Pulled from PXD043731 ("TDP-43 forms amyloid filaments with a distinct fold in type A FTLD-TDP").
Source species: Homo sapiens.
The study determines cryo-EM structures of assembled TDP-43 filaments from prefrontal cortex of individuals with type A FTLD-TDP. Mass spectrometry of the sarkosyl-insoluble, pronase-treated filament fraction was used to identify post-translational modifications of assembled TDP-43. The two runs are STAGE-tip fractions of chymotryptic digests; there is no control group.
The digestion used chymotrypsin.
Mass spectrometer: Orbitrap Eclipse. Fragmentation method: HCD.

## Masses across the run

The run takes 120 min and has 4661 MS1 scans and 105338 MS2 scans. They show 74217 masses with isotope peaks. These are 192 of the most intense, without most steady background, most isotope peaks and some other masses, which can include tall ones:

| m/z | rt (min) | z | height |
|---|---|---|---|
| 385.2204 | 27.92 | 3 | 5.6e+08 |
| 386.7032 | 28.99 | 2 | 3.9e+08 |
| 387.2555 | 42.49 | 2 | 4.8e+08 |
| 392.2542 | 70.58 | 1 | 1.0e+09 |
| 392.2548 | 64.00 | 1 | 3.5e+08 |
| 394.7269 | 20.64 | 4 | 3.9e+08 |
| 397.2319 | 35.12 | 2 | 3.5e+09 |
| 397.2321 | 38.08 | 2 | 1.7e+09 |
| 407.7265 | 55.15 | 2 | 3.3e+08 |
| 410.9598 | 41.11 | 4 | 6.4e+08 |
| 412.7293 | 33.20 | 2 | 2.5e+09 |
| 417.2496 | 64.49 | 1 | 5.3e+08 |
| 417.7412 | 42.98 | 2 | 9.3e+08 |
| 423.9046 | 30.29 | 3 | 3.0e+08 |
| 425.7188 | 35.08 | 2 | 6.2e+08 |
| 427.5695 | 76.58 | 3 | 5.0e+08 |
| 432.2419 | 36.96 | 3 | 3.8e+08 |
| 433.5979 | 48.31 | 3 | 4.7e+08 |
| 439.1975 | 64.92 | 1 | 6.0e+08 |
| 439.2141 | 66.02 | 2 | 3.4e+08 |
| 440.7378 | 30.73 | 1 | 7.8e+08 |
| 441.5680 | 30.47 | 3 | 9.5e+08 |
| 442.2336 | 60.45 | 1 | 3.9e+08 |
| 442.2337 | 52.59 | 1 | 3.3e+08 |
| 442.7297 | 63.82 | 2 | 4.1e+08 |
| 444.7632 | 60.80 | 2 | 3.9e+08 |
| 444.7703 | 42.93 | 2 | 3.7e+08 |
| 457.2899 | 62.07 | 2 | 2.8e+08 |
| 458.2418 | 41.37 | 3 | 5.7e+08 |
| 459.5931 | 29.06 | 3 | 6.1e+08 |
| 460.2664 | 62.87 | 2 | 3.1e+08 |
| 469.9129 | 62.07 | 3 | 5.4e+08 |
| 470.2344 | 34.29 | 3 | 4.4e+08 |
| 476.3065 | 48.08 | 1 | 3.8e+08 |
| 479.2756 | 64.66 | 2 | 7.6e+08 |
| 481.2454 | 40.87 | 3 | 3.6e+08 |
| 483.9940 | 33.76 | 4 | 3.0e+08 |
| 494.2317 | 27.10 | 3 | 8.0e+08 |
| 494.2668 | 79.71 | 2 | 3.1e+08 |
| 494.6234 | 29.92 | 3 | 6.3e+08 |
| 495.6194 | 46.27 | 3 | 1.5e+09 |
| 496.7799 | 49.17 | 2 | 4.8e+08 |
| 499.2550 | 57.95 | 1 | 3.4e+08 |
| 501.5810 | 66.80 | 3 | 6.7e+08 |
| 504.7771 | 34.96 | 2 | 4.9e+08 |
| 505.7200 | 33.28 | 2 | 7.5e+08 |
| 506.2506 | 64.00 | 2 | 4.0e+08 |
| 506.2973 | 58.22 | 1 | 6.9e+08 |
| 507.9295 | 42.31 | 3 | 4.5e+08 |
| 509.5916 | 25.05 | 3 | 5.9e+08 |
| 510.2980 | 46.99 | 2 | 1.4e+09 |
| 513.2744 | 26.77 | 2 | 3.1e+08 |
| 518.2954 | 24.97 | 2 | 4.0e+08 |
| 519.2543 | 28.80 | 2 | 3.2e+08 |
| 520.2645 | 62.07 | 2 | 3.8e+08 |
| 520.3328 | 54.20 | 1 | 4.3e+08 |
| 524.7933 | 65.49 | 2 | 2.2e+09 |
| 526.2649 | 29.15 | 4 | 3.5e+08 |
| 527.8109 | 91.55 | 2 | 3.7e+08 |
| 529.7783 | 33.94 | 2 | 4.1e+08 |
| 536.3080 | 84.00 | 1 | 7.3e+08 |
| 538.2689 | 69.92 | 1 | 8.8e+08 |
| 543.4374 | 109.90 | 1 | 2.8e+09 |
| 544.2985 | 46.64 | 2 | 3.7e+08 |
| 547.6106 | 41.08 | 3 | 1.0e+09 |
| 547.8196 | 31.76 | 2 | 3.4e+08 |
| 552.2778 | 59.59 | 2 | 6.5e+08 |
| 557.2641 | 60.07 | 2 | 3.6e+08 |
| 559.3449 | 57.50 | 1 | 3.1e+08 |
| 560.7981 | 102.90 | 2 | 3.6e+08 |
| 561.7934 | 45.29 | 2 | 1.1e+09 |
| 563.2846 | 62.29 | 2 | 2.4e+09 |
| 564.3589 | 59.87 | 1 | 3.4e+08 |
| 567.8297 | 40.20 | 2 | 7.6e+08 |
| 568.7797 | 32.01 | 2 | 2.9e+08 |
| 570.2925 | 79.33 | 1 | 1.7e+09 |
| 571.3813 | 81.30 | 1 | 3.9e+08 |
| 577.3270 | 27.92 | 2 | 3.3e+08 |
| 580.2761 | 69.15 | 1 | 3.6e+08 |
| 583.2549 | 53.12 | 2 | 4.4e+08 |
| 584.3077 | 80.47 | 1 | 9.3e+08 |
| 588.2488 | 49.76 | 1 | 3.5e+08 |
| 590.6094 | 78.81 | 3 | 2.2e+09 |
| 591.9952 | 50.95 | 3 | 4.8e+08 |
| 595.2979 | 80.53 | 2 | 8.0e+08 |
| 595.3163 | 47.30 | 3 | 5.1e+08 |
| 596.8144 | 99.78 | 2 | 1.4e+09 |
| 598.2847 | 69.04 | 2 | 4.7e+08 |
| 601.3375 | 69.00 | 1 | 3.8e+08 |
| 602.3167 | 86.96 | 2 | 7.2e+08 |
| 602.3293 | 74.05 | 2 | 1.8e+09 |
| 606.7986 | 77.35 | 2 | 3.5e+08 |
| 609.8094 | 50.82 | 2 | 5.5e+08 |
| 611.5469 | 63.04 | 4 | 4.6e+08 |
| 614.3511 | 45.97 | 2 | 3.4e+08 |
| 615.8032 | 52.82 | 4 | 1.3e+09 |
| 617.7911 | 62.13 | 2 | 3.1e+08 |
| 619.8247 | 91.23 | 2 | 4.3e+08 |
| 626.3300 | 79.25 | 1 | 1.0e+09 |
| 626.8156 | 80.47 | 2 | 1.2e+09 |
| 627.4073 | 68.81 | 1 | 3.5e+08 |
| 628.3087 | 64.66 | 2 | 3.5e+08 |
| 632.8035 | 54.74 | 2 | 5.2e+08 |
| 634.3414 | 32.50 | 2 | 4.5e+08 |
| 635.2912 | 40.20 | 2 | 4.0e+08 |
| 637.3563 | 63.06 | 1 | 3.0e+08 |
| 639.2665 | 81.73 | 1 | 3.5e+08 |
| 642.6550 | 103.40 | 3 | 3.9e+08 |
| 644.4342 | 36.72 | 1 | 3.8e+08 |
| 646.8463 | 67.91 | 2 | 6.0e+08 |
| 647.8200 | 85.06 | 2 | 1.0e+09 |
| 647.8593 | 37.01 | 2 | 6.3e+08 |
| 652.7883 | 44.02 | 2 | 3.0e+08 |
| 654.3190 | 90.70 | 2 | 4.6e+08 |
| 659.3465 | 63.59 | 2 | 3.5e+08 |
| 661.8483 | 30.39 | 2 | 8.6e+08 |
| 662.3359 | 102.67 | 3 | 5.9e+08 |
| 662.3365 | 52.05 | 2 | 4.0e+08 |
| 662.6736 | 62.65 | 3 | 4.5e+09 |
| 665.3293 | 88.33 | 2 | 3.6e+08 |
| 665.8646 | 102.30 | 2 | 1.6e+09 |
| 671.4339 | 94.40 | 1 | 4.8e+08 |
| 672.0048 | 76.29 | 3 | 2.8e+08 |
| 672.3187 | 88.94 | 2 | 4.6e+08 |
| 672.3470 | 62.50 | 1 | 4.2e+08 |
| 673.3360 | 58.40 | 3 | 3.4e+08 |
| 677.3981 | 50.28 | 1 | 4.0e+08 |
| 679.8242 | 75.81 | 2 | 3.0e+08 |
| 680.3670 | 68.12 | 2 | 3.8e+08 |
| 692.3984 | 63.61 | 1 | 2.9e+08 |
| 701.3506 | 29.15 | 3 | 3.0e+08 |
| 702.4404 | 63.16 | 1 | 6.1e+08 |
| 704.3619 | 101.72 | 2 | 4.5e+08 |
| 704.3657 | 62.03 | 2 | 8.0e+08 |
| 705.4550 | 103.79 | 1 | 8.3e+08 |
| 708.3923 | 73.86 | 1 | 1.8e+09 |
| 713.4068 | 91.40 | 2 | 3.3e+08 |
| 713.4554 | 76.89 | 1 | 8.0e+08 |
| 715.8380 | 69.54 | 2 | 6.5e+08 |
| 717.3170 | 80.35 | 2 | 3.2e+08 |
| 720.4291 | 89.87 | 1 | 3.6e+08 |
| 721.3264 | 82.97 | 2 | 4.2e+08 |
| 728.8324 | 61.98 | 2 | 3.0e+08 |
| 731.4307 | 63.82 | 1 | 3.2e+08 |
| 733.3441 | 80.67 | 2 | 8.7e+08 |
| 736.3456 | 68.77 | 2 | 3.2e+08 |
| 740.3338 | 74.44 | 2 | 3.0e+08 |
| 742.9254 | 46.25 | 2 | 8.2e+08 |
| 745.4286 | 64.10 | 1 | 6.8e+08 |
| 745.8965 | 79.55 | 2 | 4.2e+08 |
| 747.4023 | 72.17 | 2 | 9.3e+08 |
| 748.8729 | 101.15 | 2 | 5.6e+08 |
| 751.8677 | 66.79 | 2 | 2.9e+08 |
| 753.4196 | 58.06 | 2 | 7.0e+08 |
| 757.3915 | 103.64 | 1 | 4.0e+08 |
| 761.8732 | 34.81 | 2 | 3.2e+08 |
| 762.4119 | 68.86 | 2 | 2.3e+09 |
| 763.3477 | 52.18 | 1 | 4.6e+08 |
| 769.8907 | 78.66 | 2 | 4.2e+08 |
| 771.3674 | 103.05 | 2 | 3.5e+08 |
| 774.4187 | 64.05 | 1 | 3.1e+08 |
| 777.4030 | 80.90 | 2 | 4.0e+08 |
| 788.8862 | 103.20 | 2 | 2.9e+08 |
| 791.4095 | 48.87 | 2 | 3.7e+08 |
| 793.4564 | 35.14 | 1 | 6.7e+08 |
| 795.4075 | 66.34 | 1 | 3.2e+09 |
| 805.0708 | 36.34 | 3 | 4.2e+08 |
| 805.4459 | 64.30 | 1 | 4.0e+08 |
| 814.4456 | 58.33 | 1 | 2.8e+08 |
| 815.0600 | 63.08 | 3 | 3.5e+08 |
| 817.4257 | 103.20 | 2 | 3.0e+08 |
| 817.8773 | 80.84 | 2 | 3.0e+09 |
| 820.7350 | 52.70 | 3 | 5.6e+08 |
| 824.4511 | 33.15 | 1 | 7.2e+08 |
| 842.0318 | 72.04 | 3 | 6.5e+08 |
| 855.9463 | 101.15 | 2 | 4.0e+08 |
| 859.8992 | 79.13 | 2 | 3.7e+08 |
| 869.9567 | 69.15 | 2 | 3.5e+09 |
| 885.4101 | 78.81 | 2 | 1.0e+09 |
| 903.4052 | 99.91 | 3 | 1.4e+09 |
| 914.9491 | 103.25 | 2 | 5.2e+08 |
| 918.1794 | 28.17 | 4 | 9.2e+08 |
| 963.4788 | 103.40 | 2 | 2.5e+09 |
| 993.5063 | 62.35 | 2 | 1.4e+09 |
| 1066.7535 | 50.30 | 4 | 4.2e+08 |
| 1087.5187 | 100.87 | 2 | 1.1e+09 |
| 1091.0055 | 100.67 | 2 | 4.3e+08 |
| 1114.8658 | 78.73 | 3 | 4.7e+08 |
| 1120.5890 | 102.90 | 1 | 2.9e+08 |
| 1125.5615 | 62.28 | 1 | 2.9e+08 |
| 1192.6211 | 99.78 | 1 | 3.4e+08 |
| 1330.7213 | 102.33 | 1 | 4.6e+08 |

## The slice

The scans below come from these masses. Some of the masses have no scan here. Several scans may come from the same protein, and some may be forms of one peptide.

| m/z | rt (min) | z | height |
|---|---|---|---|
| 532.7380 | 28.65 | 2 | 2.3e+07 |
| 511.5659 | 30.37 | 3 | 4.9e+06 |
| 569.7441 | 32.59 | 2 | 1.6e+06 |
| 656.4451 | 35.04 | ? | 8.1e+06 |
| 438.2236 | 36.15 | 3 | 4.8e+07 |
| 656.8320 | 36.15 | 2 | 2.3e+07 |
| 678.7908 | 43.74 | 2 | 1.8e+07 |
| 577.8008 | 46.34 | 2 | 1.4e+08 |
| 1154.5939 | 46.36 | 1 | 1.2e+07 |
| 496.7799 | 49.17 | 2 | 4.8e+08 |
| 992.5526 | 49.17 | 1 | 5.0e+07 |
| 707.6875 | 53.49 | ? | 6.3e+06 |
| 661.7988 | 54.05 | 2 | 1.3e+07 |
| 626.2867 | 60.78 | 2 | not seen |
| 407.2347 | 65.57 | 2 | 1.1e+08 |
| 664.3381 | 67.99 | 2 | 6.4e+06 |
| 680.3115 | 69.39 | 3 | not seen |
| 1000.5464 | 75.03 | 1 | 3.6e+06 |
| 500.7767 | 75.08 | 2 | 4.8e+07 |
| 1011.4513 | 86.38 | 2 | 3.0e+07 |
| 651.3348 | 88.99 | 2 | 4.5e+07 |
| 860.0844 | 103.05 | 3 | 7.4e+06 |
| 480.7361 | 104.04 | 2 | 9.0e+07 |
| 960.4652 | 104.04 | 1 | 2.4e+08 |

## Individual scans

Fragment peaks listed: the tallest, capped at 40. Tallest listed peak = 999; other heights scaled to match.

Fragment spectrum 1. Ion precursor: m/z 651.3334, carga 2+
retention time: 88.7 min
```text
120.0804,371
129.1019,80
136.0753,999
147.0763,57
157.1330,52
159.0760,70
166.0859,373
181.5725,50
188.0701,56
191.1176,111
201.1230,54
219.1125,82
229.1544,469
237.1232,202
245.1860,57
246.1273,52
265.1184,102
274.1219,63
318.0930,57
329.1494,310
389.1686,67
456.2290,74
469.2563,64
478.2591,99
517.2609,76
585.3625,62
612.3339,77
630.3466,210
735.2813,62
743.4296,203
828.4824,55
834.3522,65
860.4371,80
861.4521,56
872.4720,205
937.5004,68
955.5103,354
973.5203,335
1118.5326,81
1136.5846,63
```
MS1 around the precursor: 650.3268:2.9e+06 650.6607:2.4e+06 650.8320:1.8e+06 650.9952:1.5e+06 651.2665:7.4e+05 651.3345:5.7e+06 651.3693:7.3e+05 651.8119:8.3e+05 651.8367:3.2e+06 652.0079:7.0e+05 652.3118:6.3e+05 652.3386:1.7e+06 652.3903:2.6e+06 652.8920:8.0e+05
Assignments: 166.0859 -> y1 +F, 329.1494 -> y2 +Y, 159.0760 -> b2 +TG, 389.1686 -> b4 +TE, 517.2609 -> b5 +K, 630.3466 -> b6 +L, 743.4296 -> b7 +I, 872.4720 -> b8 +E, 973.5203 -> b9 +T, 1136.5846 -> b10 +Y, 612.3339 -> b6-H2O, 955.5103 -> b9-H2O, 478.2591 -> b9-H2O++, 237.1232 -> int. TY-CO, 265.1184 -> int. TY, 120.0804 -> Imm-F, 136.0753 -> Imm-Y
Interpretation: TGTEKLIETYF, high
Source protein: Myelin proteolipid protein (PLP1, P60201)

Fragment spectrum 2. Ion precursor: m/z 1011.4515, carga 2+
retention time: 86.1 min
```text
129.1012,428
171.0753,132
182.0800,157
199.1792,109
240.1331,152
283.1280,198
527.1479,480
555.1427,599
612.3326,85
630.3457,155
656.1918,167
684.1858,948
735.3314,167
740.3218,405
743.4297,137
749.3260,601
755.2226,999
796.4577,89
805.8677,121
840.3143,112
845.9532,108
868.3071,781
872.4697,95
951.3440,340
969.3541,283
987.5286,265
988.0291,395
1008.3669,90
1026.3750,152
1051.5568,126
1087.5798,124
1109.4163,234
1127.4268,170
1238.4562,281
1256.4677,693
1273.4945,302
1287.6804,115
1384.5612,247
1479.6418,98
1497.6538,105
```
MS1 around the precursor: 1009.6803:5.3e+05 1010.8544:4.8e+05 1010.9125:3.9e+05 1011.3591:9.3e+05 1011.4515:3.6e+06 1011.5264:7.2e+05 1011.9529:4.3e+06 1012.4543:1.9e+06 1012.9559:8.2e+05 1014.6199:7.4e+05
Assignments: 182.0800 -> y1 +Y, 283.1280 -> y2 +T, 555.1427 -> b5, 684.1858 -> b6 +E, 755.2226 -> b7 +A, 868.3071 -> b8 +L, 969.3541 -> b9 +T, 1026.3750 -> b10 +G, 1127.4268 -> b11 +T, 1256.4677 -> b12 +E, 1384.5612 -> b13 +K, 1497.6538 -> b14 +L, 749.3260 -> b14++, 805.8677 -> b15++ +I, 951.3440 -> b9-H2O, 1008.3669 -> b10-H2O, 1109.4163 -> b11-H2O, 1238.4562 -> b12-H2O, 1479.6418 -> b14-H2O, 740.3218 -> b14-H2O++, 527.1479 -> a5, 656.1918 -> a6, 840.3143 -> a8
Interpretation: C[Pyro-carbamidomethyl]GC[Carbamidomethyl]GHEALTGTEKLIETY, medium
Source protein: Myelin proteolipid protein (PLP1, P60201), if the peptide is right

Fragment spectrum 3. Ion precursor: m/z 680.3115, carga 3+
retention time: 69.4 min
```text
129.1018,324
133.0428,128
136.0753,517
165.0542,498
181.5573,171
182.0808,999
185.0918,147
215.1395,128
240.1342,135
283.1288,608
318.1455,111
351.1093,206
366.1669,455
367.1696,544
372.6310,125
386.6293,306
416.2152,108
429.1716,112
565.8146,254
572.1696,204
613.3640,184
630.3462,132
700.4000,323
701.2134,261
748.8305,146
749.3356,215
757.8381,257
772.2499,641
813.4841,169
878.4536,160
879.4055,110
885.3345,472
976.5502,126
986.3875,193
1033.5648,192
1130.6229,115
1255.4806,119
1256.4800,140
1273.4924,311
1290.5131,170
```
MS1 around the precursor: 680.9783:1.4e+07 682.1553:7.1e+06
Assignments: 182.0808 -> y1 +Y, 283.1288 -> y2 +T, 572.1696 -> b5, 701.2134 -> b6 +E, 351.1093 -> b6++, 772.2499 -> b7 +A, 386.6293 -> b7++, 885.3345 -> b8 +L, 986.3875 -> b9 +T, 1273.4924 -> b12 +GTE, 757.8381 -> b14++ +KL, 878.4536 -> y7-NH3, 1255.4806 -> b12-H2O, 748.8305 -> b14-H2O++, 133.0428 -> a1, 215.1395 -> int. LT, 416.2152 -> int. GTEK, 136.0753 -> Imm-Y, 749.3356 -> b14-H2O++ M+1, 1256.4800 -> b12-H2O M+1
Interpretation: C[Carbamidomethyl]GC[Carbamidomethyl]GHEALTGTEKLIETY, high
Source protein: Myelin proteolipid protein (PLP1, P60201)

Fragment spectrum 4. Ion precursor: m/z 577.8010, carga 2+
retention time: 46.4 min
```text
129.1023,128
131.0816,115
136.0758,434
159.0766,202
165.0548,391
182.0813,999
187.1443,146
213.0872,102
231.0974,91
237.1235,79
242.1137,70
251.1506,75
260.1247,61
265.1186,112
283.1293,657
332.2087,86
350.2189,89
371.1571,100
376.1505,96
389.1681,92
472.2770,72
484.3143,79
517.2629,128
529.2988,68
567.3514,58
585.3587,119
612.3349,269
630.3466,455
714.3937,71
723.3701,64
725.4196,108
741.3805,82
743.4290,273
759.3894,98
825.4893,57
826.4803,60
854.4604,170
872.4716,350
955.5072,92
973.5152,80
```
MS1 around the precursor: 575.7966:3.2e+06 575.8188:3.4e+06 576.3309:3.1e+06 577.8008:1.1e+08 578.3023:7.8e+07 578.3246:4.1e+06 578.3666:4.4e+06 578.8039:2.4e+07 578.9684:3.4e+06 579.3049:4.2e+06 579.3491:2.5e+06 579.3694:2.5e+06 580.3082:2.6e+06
Compared with scan 1, the neutral mass is about 147.06 Da lighter. Shared peaks include scan 1's b2, b4, b5, b6, b7, b8 and b9. Shifted by that mass: that scan's y2 to 182.0813 (y1 here).
Assignments: 182.0813 -> y1 +Y, 283.1293 -> y2 +T, 159.0766 -> b2 +TG, 260.1247 -> b3 +T, 389.1681 -> b4 +E, 517.2629 -> b5 +K, 630.3466 -> b6 +L, 743.4290 -> b7 +I, 872.4716 -> b8 +E, 973.5152 -> b9 +T, 265.1186 -> y2-H2O, 242.1137 -> b3-H2O, 371.1571 -> b4-H2O, 612.3349 -> b6-H2O, 725.4196 -> b7-H2O, 854.4604 -> b8-H2O, 955.5072 -> b9-H2O, 131.0816 -> a2, 213.0872 -> int. TE-H2O, 231.0974 -> int. TE, 472.2770 -> int. TEKL, 484.3143 -> int. EKLI, 136.0758 -> Imm-Y
Interpretation: TGTEKLIETY, high
Source protein: Myelin proteolipid protein (PLP1, P60201)

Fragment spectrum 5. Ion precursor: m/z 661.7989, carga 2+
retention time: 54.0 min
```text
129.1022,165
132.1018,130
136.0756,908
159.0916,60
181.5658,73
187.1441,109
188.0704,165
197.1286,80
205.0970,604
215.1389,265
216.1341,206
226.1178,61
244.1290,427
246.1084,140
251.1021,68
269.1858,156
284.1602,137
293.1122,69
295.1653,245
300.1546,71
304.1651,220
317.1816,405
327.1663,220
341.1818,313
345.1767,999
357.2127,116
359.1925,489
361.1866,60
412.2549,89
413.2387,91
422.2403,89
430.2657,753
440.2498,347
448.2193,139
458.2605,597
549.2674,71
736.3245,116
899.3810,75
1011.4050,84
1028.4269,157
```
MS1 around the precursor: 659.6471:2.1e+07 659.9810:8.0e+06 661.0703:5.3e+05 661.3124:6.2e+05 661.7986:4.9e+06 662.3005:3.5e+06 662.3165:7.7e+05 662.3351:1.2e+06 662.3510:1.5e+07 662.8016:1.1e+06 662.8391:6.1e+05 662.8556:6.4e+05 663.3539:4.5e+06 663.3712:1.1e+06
Assignments: 132.1018 -> y1 +L, 295.1653 -> y2 +Y, 216.1341 -> b2 +SK, 736.3245 -> b6, 899.3810 -> b7 +Y, 1028.4269 -> b8 +E, 1011.4050 -> b8-NH3, 136.0756 -> Imm-Y
Interpretation: SKNYQDYEYL, high
Source protein: Myelin proteolipid protein (PLP1, P60201)

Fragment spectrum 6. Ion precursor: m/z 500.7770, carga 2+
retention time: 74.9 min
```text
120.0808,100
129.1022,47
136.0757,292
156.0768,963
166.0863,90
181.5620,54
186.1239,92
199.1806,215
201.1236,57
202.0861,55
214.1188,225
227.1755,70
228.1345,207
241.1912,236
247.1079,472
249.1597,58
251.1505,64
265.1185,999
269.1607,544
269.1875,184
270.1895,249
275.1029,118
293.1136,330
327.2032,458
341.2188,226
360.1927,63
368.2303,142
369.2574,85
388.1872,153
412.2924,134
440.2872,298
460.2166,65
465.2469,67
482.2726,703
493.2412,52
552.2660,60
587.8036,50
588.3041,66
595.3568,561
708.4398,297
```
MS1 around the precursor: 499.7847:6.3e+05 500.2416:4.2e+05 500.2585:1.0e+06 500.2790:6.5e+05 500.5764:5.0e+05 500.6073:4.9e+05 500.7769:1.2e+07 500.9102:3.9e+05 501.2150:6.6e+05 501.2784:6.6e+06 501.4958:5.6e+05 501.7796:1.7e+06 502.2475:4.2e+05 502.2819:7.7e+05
Assignments: 156.0768 -> y1 +H, 269.1607 -> y2 +I, 368.2303 -> y3 +V, 482.2726 -> y4 +N, 595.3568 -> y5 +I, 708.4398 -> y6 +L, 293.1136 -> b2 +EY, 251.1505 -> y2-H2O, 465.2469 -> y4-NH3, 275.1029 -> b2-H2O, 388.1872 -> b3-H2O, 265.1185 -> a2, 186.1239 -> int. NV-CO, 199.1806 -> int. LI-CO, 214.1188 -> int. NV, 227.1755 -> int. LI, 228.1345 -> int. IN, 327.2032 -> int. INV, 341.2188 -> int. LIN, 440.2872 -> int. LINV, 136.0757 -> Imm-Y
Interpretation: EYLINVIH, high
Source protein: Myelin proteolipid protein (PLP1, P60201)

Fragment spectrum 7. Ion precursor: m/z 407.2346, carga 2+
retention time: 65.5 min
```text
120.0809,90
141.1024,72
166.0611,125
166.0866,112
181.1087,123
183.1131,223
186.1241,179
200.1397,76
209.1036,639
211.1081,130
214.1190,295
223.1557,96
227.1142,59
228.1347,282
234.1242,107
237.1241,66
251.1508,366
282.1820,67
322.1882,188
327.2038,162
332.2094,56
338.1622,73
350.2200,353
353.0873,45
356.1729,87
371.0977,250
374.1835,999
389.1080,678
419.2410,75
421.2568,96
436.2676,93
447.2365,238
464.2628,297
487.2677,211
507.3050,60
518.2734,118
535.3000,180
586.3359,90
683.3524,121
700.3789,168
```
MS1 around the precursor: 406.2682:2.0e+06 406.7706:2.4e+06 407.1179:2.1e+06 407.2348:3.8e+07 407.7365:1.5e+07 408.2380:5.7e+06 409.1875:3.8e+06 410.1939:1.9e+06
Assignments: 166.0866 -> y1 +F, 237.1241 -> y2 +A, 374.1835 -> y3 +H, 487.2677 -> y4 +I, 586.3359 -> y5 +V, 700.3789 -> y6 +N, 228.1347 -> b2 +IN, 327.2038 -> b3 +V, 356.1729 -> y3-H2O, 683.3524 -> y6-NH3, 211.1081 -> b2-NH3, 200.1397 -> a2, 322.1882 -> int. IHA, 350.2200 -> int. VIH, 421.2568 -> int. VIHA, 464.2628 -> int. NVIH, 120.0809 -> Imm-F
Interpretation: INVIHAF, high
Source protein: Myelin proteolipid protein (PLP1, P60201)

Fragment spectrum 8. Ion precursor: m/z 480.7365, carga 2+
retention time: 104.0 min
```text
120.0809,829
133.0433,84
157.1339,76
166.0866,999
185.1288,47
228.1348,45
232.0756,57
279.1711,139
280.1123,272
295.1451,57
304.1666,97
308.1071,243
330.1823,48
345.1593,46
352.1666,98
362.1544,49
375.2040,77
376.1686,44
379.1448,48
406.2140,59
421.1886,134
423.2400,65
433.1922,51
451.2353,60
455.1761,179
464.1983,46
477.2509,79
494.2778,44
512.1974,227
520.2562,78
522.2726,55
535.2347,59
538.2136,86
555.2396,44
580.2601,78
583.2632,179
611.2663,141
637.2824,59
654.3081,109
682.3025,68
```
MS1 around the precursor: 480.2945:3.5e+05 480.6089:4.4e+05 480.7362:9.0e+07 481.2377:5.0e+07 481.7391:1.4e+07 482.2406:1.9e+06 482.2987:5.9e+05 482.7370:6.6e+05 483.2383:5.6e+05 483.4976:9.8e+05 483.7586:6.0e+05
Assignments: 166.0866 -> y1 +F, 279.1711 -> y2 +L, 308.1071 -> b2 +C[Carbamidomethyl]F, 455.1761 -> b3 +F, 512.1974 -> b4 +G, 611.2663 -> b5 +V, 682.3025 -> b6 +A, 133.0433 -> a1, 280.1123 -> a2, 654.3081 -> a6, 157.1339 -> int. AL-CO, 185.1288 -> int. AL, 228.1348 -> int. GVA, 295.1451 -> int. FF, 304.1666 -> int. FGV, 352.1666 -> int. FFG, 375.2040 -> int. FGVA, 451.2353 -> int. FFGV, 120.0809 -> Imm-F
Interpretation: C[Carbamidomethyl]FFGVALF, high
Source protein: Myelin proteolipid protein (PLP1, P60201)

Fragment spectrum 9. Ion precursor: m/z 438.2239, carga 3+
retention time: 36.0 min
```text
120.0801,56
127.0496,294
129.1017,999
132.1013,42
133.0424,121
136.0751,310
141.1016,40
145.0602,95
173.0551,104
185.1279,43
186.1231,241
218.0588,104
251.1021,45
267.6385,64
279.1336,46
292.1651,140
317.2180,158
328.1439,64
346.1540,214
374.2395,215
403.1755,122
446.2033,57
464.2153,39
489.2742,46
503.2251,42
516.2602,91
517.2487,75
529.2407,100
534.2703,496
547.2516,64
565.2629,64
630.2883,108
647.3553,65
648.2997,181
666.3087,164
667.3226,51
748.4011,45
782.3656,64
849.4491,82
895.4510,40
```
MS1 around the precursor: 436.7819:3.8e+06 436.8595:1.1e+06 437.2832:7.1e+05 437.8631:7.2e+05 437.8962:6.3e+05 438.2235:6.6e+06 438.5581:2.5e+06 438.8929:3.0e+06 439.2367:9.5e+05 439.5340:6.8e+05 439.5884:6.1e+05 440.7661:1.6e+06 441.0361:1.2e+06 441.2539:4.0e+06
Assignments: 132.1013 -> y1 +L, 317.2180 -> y3 +KG, 374.2395 -> y4 +G, 534.2703 -> y5 +C[Carbamidomethyl], 267.6385 -> y5++, 647.3553 -> y6 +I, 748.4011 -> y7 +T, 849.4491 -> y8 +T, 489.2742 -> y9++ +K, 173.0551 -> b2 +GD, 464.2153 -> b4 +YK, 565.2629 -> b5 +T, 666.3087 -> b6 +T, 517.2487 -> y5-NH3, 446.2033 -> b4-H2O, 547.2516 -> b5-H2O, 648.2997 -> b6-H2O, 145.0602 -> a2, 186.1231 -> int. GK, 218.0588 -> int. C[Carbamidomethyl]G, 292.1651 -> int. YK, 346.1540 -> int. C[Carbamidomethyl]GK, 403.1755 -> int. C[Carbamidomethyl]GKG, 133.0424 -> Imm-C(cam), 136.0751 -> Imm-Y
Interpretation: GDYKTTIC[Carbamidomethyl]GKGL, high
Source protein: Myelin proteolipid protein (PLP1, P60201)

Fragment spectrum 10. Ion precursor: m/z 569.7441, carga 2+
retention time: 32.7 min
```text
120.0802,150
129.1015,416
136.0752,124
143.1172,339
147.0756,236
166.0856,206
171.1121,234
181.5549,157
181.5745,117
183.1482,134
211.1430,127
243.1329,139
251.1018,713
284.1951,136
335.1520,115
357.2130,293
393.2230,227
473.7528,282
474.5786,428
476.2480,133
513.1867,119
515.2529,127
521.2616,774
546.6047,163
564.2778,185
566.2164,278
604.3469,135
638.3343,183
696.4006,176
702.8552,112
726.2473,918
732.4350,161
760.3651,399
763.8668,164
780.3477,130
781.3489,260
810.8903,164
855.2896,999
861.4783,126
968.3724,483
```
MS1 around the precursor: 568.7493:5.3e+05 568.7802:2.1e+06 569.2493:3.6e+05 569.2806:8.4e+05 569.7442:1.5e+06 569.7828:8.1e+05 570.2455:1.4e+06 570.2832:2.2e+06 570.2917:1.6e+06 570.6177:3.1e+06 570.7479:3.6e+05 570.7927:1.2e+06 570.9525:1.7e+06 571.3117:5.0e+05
Assignments: 335.1520 -> y2 +RC[Carbamidomethyl], 566.2164 -> y4 +C[Carbamidomethyl]A, 726.2473 -> y5 +C[Carbamidomethyl], 855.2896 -> y6 +E, 968.3724 -> y7 +L, 171.1121 -> b2 +GL, 284.1951 -> b3 +L, 143.1172 -> a2
Interpretation: GLLEC[Carbamidomethyl]C[Carbamidomethyl]ARC[Carbamidomethyl], high
Source protein: Myelin proteolipid protein (PLP1, P60201)

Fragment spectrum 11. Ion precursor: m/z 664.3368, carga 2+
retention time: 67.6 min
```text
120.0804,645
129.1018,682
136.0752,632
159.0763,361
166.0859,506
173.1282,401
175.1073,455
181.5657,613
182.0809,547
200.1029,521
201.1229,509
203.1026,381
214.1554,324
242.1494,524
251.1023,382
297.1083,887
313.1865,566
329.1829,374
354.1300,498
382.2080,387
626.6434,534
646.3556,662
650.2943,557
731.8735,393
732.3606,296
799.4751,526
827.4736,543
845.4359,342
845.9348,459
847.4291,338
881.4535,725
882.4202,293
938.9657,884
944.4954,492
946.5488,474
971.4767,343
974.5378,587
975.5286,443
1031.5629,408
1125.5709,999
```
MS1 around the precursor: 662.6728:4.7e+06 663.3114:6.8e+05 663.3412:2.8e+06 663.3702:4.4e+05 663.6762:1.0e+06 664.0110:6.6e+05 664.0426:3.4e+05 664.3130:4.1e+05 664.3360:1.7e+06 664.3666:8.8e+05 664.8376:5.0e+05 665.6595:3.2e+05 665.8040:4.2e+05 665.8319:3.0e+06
Assignments: 182.0809 -> y1 +Y, 297.1083 -> y2 +D, 354.1300 -> y3 +G, 1125.5709 -> y10, 203.1026 -> b2 +TT, 827.4736 -> b8, 974.5378 -> b9 +F, 1031.5629 -> b10 +G, 175.1073 -> a2, 799.4751 -> a8, 946.5488 -> a9, 329.1829 -> int. TGAV, 120.0804 -> Imm-F, 136.0752 -> Imm-Y
Interpretation: TTGAVRQIFGDY, fairly high
Source protein: Myelin proteolipid protein (PLP1, P60201)

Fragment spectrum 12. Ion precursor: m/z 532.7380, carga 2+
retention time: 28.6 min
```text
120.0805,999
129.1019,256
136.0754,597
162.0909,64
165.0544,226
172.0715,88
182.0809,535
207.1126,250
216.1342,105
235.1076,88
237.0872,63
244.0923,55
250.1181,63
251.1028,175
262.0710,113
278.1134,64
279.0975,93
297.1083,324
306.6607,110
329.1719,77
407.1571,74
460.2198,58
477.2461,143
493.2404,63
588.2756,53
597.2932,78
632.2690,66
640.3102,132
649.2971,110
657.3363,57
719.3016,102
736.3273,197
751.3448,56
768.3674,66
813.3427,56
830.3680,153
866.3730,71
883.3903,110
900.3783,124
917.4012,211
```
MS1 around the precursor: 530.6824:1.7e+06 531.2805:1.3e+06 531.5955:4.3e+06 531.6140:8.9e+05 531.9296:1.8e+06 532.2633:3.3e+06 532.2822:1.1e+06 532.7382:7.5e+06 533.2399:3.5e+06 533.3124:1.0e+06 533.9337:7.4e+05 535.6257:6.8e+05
Assignments: 182.0809 -> y1 +Y, 297.1083 -> y2 +D, 830.3680 -> y6, 917.4012 -> y7 +S, 235.1076 -> b2 +FS, 477.2461 -> b4 +KN, 640.3102 -> b5 +Y, 768.3674 -> b6 +Q, 883.3903 -> b7 +D, 279.0975 -> y2-H2O, 407.1571 -> y3-H2O, 813.3427 -> y6-NH3, 900.3783 -> y7-NH3, 460.2198 -> b4-NH3, 751.3448 -> b6-NH3, 866.3730 -> b7-NH3, 207.1126 -> a2, 216.1342 -> int. SK, 244.0923 -> int. QD, 250.1181 -> int. NY-CO, 278.1134 -> int. NY, 493.2404 -> int. SKNY, 120.0805 -> Imm-F, 136.0754 -> Imm-Y
Interpretation: FSKNYQDY, high
Source protein: Myelin proteolipid protein (PLP1, P60201)

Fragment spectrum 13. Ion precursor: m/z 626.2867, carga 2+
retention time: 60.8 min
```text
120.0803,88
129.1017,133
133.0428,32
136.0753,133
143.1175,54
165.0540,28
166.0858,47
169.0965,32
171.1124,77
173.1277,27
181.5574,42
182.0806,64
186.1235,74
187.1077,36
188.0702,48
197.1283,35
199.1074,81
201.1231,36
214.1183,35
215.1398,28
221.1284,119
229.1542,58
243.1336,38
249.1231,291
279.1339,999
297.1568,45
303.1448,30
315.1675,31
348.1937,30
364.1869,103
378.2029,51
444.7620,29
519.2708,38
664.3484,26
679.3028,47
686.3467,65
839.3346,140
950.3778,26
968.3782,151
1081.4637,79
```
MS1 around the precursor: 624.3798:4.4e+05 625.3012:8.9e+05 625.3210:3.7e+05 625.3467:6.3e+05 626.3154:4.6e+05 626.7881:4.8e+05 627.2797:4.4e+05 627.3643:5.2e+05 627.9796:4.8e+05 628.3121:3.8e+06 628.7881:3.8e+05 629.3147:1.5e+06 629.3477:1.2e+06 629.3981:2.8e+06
Against scan 10, this peptide measures about 113.09 Da heavier. The peaks in common include that scan's b2. Shifted by that mass: scan 10's y4 to 679.3028 (y5 here), y5 to 839.3346 (y6 here), y6 to 968.3782 (y7 here), y7 to 1081.4637 (y8 here).
Assignments: 519.2708 -> y4, 679.3028 -> y5 +C[Carbamidomethyl], 839.3346 -> y6 +C[Carbamidomethyl], 968.3782 -> y7 +E, 1081.4637 -> y8 +L, 171.1124 -> b2 +GL, 143.1175 -> a2, 133.0428 -> Imm-C(cam)
Interpretation: GLLEC[Carbamidomethyl]C[Carbamidomethyl]ARC[Carbamidomethyl]L, high
Source protein: Myelin proteolipid protein (PLP1, P60201)

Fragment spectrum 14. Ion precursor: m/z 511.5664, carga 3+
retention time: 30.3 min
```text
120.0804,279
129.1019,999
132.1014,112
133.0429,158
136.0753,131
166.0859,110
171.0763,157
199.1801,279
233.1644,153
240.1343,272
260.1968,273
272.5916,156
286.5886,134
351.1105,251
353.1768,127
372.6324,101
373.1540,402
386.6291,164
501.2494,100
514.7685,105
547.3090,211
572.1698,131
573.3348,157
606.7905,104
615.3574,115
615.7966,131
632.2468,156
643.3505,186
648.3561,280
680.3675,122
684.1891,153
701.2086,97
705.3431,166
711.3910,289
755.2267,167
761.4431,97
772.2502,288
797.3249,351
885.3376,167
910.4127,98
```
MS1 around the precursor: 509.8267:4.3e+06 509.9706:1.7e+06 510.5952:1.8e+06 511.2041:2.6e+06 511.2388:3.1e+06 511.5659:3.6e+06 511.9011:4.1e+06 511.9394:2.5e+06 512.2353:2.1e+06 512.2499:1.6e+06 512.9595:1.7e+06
Compared with scan 3, the neutral mass is about 506.24 Da lighter. Shared peaks include that scan's b5, b6, b6++, b7, b7++ and b8.
Assignments: 132.1014 -> y1 +L, 260.1968 -> y2 +K, 547.3090 -> y5 +GTE, 648.3561 -> y6 +T, 761.4431 -> y7 +L, 572.1698 -> b5, 286.5886 -> b5++, 701.2086 -> b6 +E, 351.1105 -> b6++, 772.2502 -> b7 +A, 386.6291 -> b7++, 885.3376 -> b8 +L, 133.0429 -> a1
Interpretation: C[Carbamidomethyl]GC[Carbamidomethyl]GHEALTGTEKL, high
Source protein: Myelin proteolipid protein (PLP1, P60201)

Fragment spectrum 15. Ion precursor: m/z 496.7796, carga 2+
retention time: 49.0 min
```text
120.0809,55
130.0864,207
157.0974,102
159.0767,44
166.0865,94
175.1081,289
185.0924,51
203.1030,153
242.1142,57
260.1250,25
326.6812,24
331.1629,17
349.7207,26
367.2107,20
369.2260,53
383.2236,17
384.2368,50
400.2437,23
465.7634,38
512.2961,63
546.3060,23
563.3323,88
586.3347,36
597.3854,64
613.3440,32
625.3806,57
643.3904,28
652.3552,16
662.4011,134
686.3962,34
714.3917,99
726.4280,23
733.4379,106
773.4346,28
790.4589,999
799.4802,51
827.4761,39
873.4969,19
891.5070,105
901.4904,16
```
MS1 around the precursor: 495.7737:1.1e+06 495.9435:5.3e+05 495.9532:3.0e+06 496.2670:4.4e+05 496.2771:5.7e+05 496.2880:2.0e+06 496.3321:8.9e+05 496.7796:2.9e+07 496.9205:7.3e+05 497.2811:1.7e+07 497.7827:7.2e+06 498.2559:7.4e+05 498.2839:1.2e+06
Relative to scan 11, this peptide measures about 335.11 Da lighter. Shared peaks include scan 11's b2 and b8. Moved by the same mass: that scan's y10 to 790.4589 (y7 here).
Assignments: 166.0865 -> y1 +F, 563.3323 -> y4 +RQI, 662.4011 -> y5 +V, 733.4379 -> y6 +A, 790.4589 -> y7 +G, 891.5070 -> y8 +T, 203.1030 -> b2 +TT, 260.1250 -> b3 +G, 331.1629 -> b4 +A, 586.3347 -> b6 +VR, 714.3917 -> b7 +Q, 827.4761 -> b8 +I, 546.3060 -> y4-NH3, 773.4346 -> y7-NH3, 873.4969 -> y8-H2O, 185.0924 -> b2-H2O, 242.1142 -> b3-H2O, 175.1081 -> a2, 686.3962 -> a7, 799.4802 -> a8, 159.0767 -> int. TG, 384.2368 -> int. VRQ, 120.0809 -> Imm-F
Interpretation: TTGAVRQIF, high
Source protein: Myelin proteolipid protein (PLP1, P60201)

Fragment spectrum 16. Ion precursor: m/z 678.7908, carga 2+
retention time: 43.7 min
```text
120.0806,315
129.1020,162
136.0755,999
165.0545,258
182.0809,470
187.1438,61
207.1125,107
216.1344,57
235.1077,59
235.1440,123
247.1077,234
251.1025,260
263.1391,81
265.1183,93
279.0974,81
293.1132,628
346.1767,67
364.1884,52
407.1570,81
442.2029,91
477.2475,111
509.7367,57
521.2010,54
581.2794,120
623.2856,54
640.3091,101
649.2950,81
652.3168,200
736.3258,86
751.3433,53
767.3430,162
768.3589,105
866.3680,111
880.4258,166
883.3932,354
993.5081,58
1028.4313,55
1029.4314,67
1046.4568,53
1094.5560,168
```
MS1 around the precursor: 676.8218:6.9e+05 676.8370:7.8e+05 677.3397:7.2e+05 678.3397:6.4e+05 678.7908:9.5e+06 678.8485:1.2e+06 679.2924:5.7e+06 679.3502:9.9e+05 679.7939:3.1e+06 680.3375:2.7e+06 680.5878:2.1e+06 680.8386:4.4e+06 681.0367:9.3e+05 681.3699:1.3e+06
Against scan 12, the neutral mass is about 292.11 Da heavier. Recurring here: scan 12's b2, b4, b5, b7 and y1.
Assignments: 182.0809 -> y1 +Y, 235.1077 -> b2 +FS, 477.2475 -> b4 +KN, 640.3091 -> b5 +Y, 883.3932 -> b7 +QD, 442.2029 -> b7++, 1046.4568 -> b8 +Y, 293.1132 -> y2-H2O, 346.1767 -> b3-NH3, 623.2856 -> b5-NH3, 751.3433 -> b6-NH3, 866.3680 -> b7-NH3, 1029.4314 -> b8-NH3, 207.1125 -> a2, 216.1344 -> int. SK, 251.1025 -> int. DY-CO, 279.0974 -> int. DY, 407.1570 -> int. YQD, 521.2010 -> int. NYQD, 120.0806 -> Imm-F, 136.0755 -> Imm-Y
Interpretation: FSKNYQDYEY, high
Source protein: Myelin proteolipid protein (PLP1, P60201)

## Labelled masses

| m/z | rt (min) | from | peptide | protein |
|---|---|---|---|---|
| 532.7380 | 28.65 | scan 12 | FSKNYQDY | PLP1 |
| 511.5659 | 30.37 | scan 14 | C[Carbamidomethyl]GC[Carbamidomethyl]GHEALTGTEKL | PLP1 |
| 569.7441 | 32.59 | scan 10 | GLLEC[Carbamidomethyl]C[Carbamidomethyl]ARC[Carbamidomethyl] | PLP1 |
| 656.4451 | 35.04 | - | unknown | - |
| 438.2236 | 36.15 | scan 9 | GDYKTTIC[Carbamidomethyl]GKGL | PLP1 |
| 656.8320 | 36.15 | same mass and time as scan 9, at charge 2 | GDYKTTIC[Carbamidomethyl]GKGL | PLP1 |
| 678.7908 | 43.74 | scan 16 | FSKNYQDYEY | PLP1 |
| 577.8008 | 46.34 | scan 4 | TGTEKLIETY | PLP1 |
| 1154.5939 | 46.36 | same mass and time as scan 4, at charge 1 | TGTEKLIETY | PLP1 |
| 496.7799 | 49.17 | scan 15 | TTGAVRQIF | PLP1 |
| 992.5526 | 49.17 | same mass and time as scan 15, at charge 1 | TTGAVRQIF | PLP1 |
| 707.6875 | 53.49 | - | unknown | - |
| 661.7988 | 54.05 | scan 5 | SKNYQDYEYL | PLP1 |
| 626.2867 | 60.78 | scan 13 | GLLEC[Carbamidomethyl]C[Carbamidomethyl]ARC[Carbamidomethyl]L | PLP1 |
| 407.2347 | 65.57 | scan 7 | INVIHAF | PLP1 |
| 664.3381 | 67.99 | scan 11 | TTGAVRQIFGDY | PLP1 |
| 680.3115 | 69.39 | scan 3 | C[Carbamidomethyl]GC[Carbamidomethyl]GHEALTGTEKLIETY | PLP1 |
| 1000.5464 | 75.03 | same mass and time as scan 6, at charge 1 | EYLINVIH | PLP1 |
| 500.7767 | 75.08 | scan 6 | EYLINVIH | PLP1 |
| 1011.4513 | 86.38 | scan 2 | C[Pyro-carbamidomethyl]GC[Carbamidomethyl]GHEALTGTEKLIETY (uncertain) | PLP1, if the peptide is right |
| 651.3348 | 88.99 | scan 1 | TGTEKLIETYF | PLP1 |
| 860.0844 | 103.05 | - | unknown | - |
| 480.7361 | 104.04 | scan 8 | C[Carbamidomethyl]FFGVALF | PLP1 |
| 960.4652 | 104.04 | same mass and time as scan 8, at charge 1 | C[Carbamidomethyl]FFGVALF | PLP1 |

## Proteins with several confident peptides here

- Scans 1, 3, 4, 5, 6, 7, 8, 9, 10, 11, 12, 13, 14, 15 and 16: 15 peptides of Myelin proteolipid protein (PLP1, P60201). These scans cover residues 2-11, 25-68 and 93-113 of its 277 residues. Scan 2 may belong here too.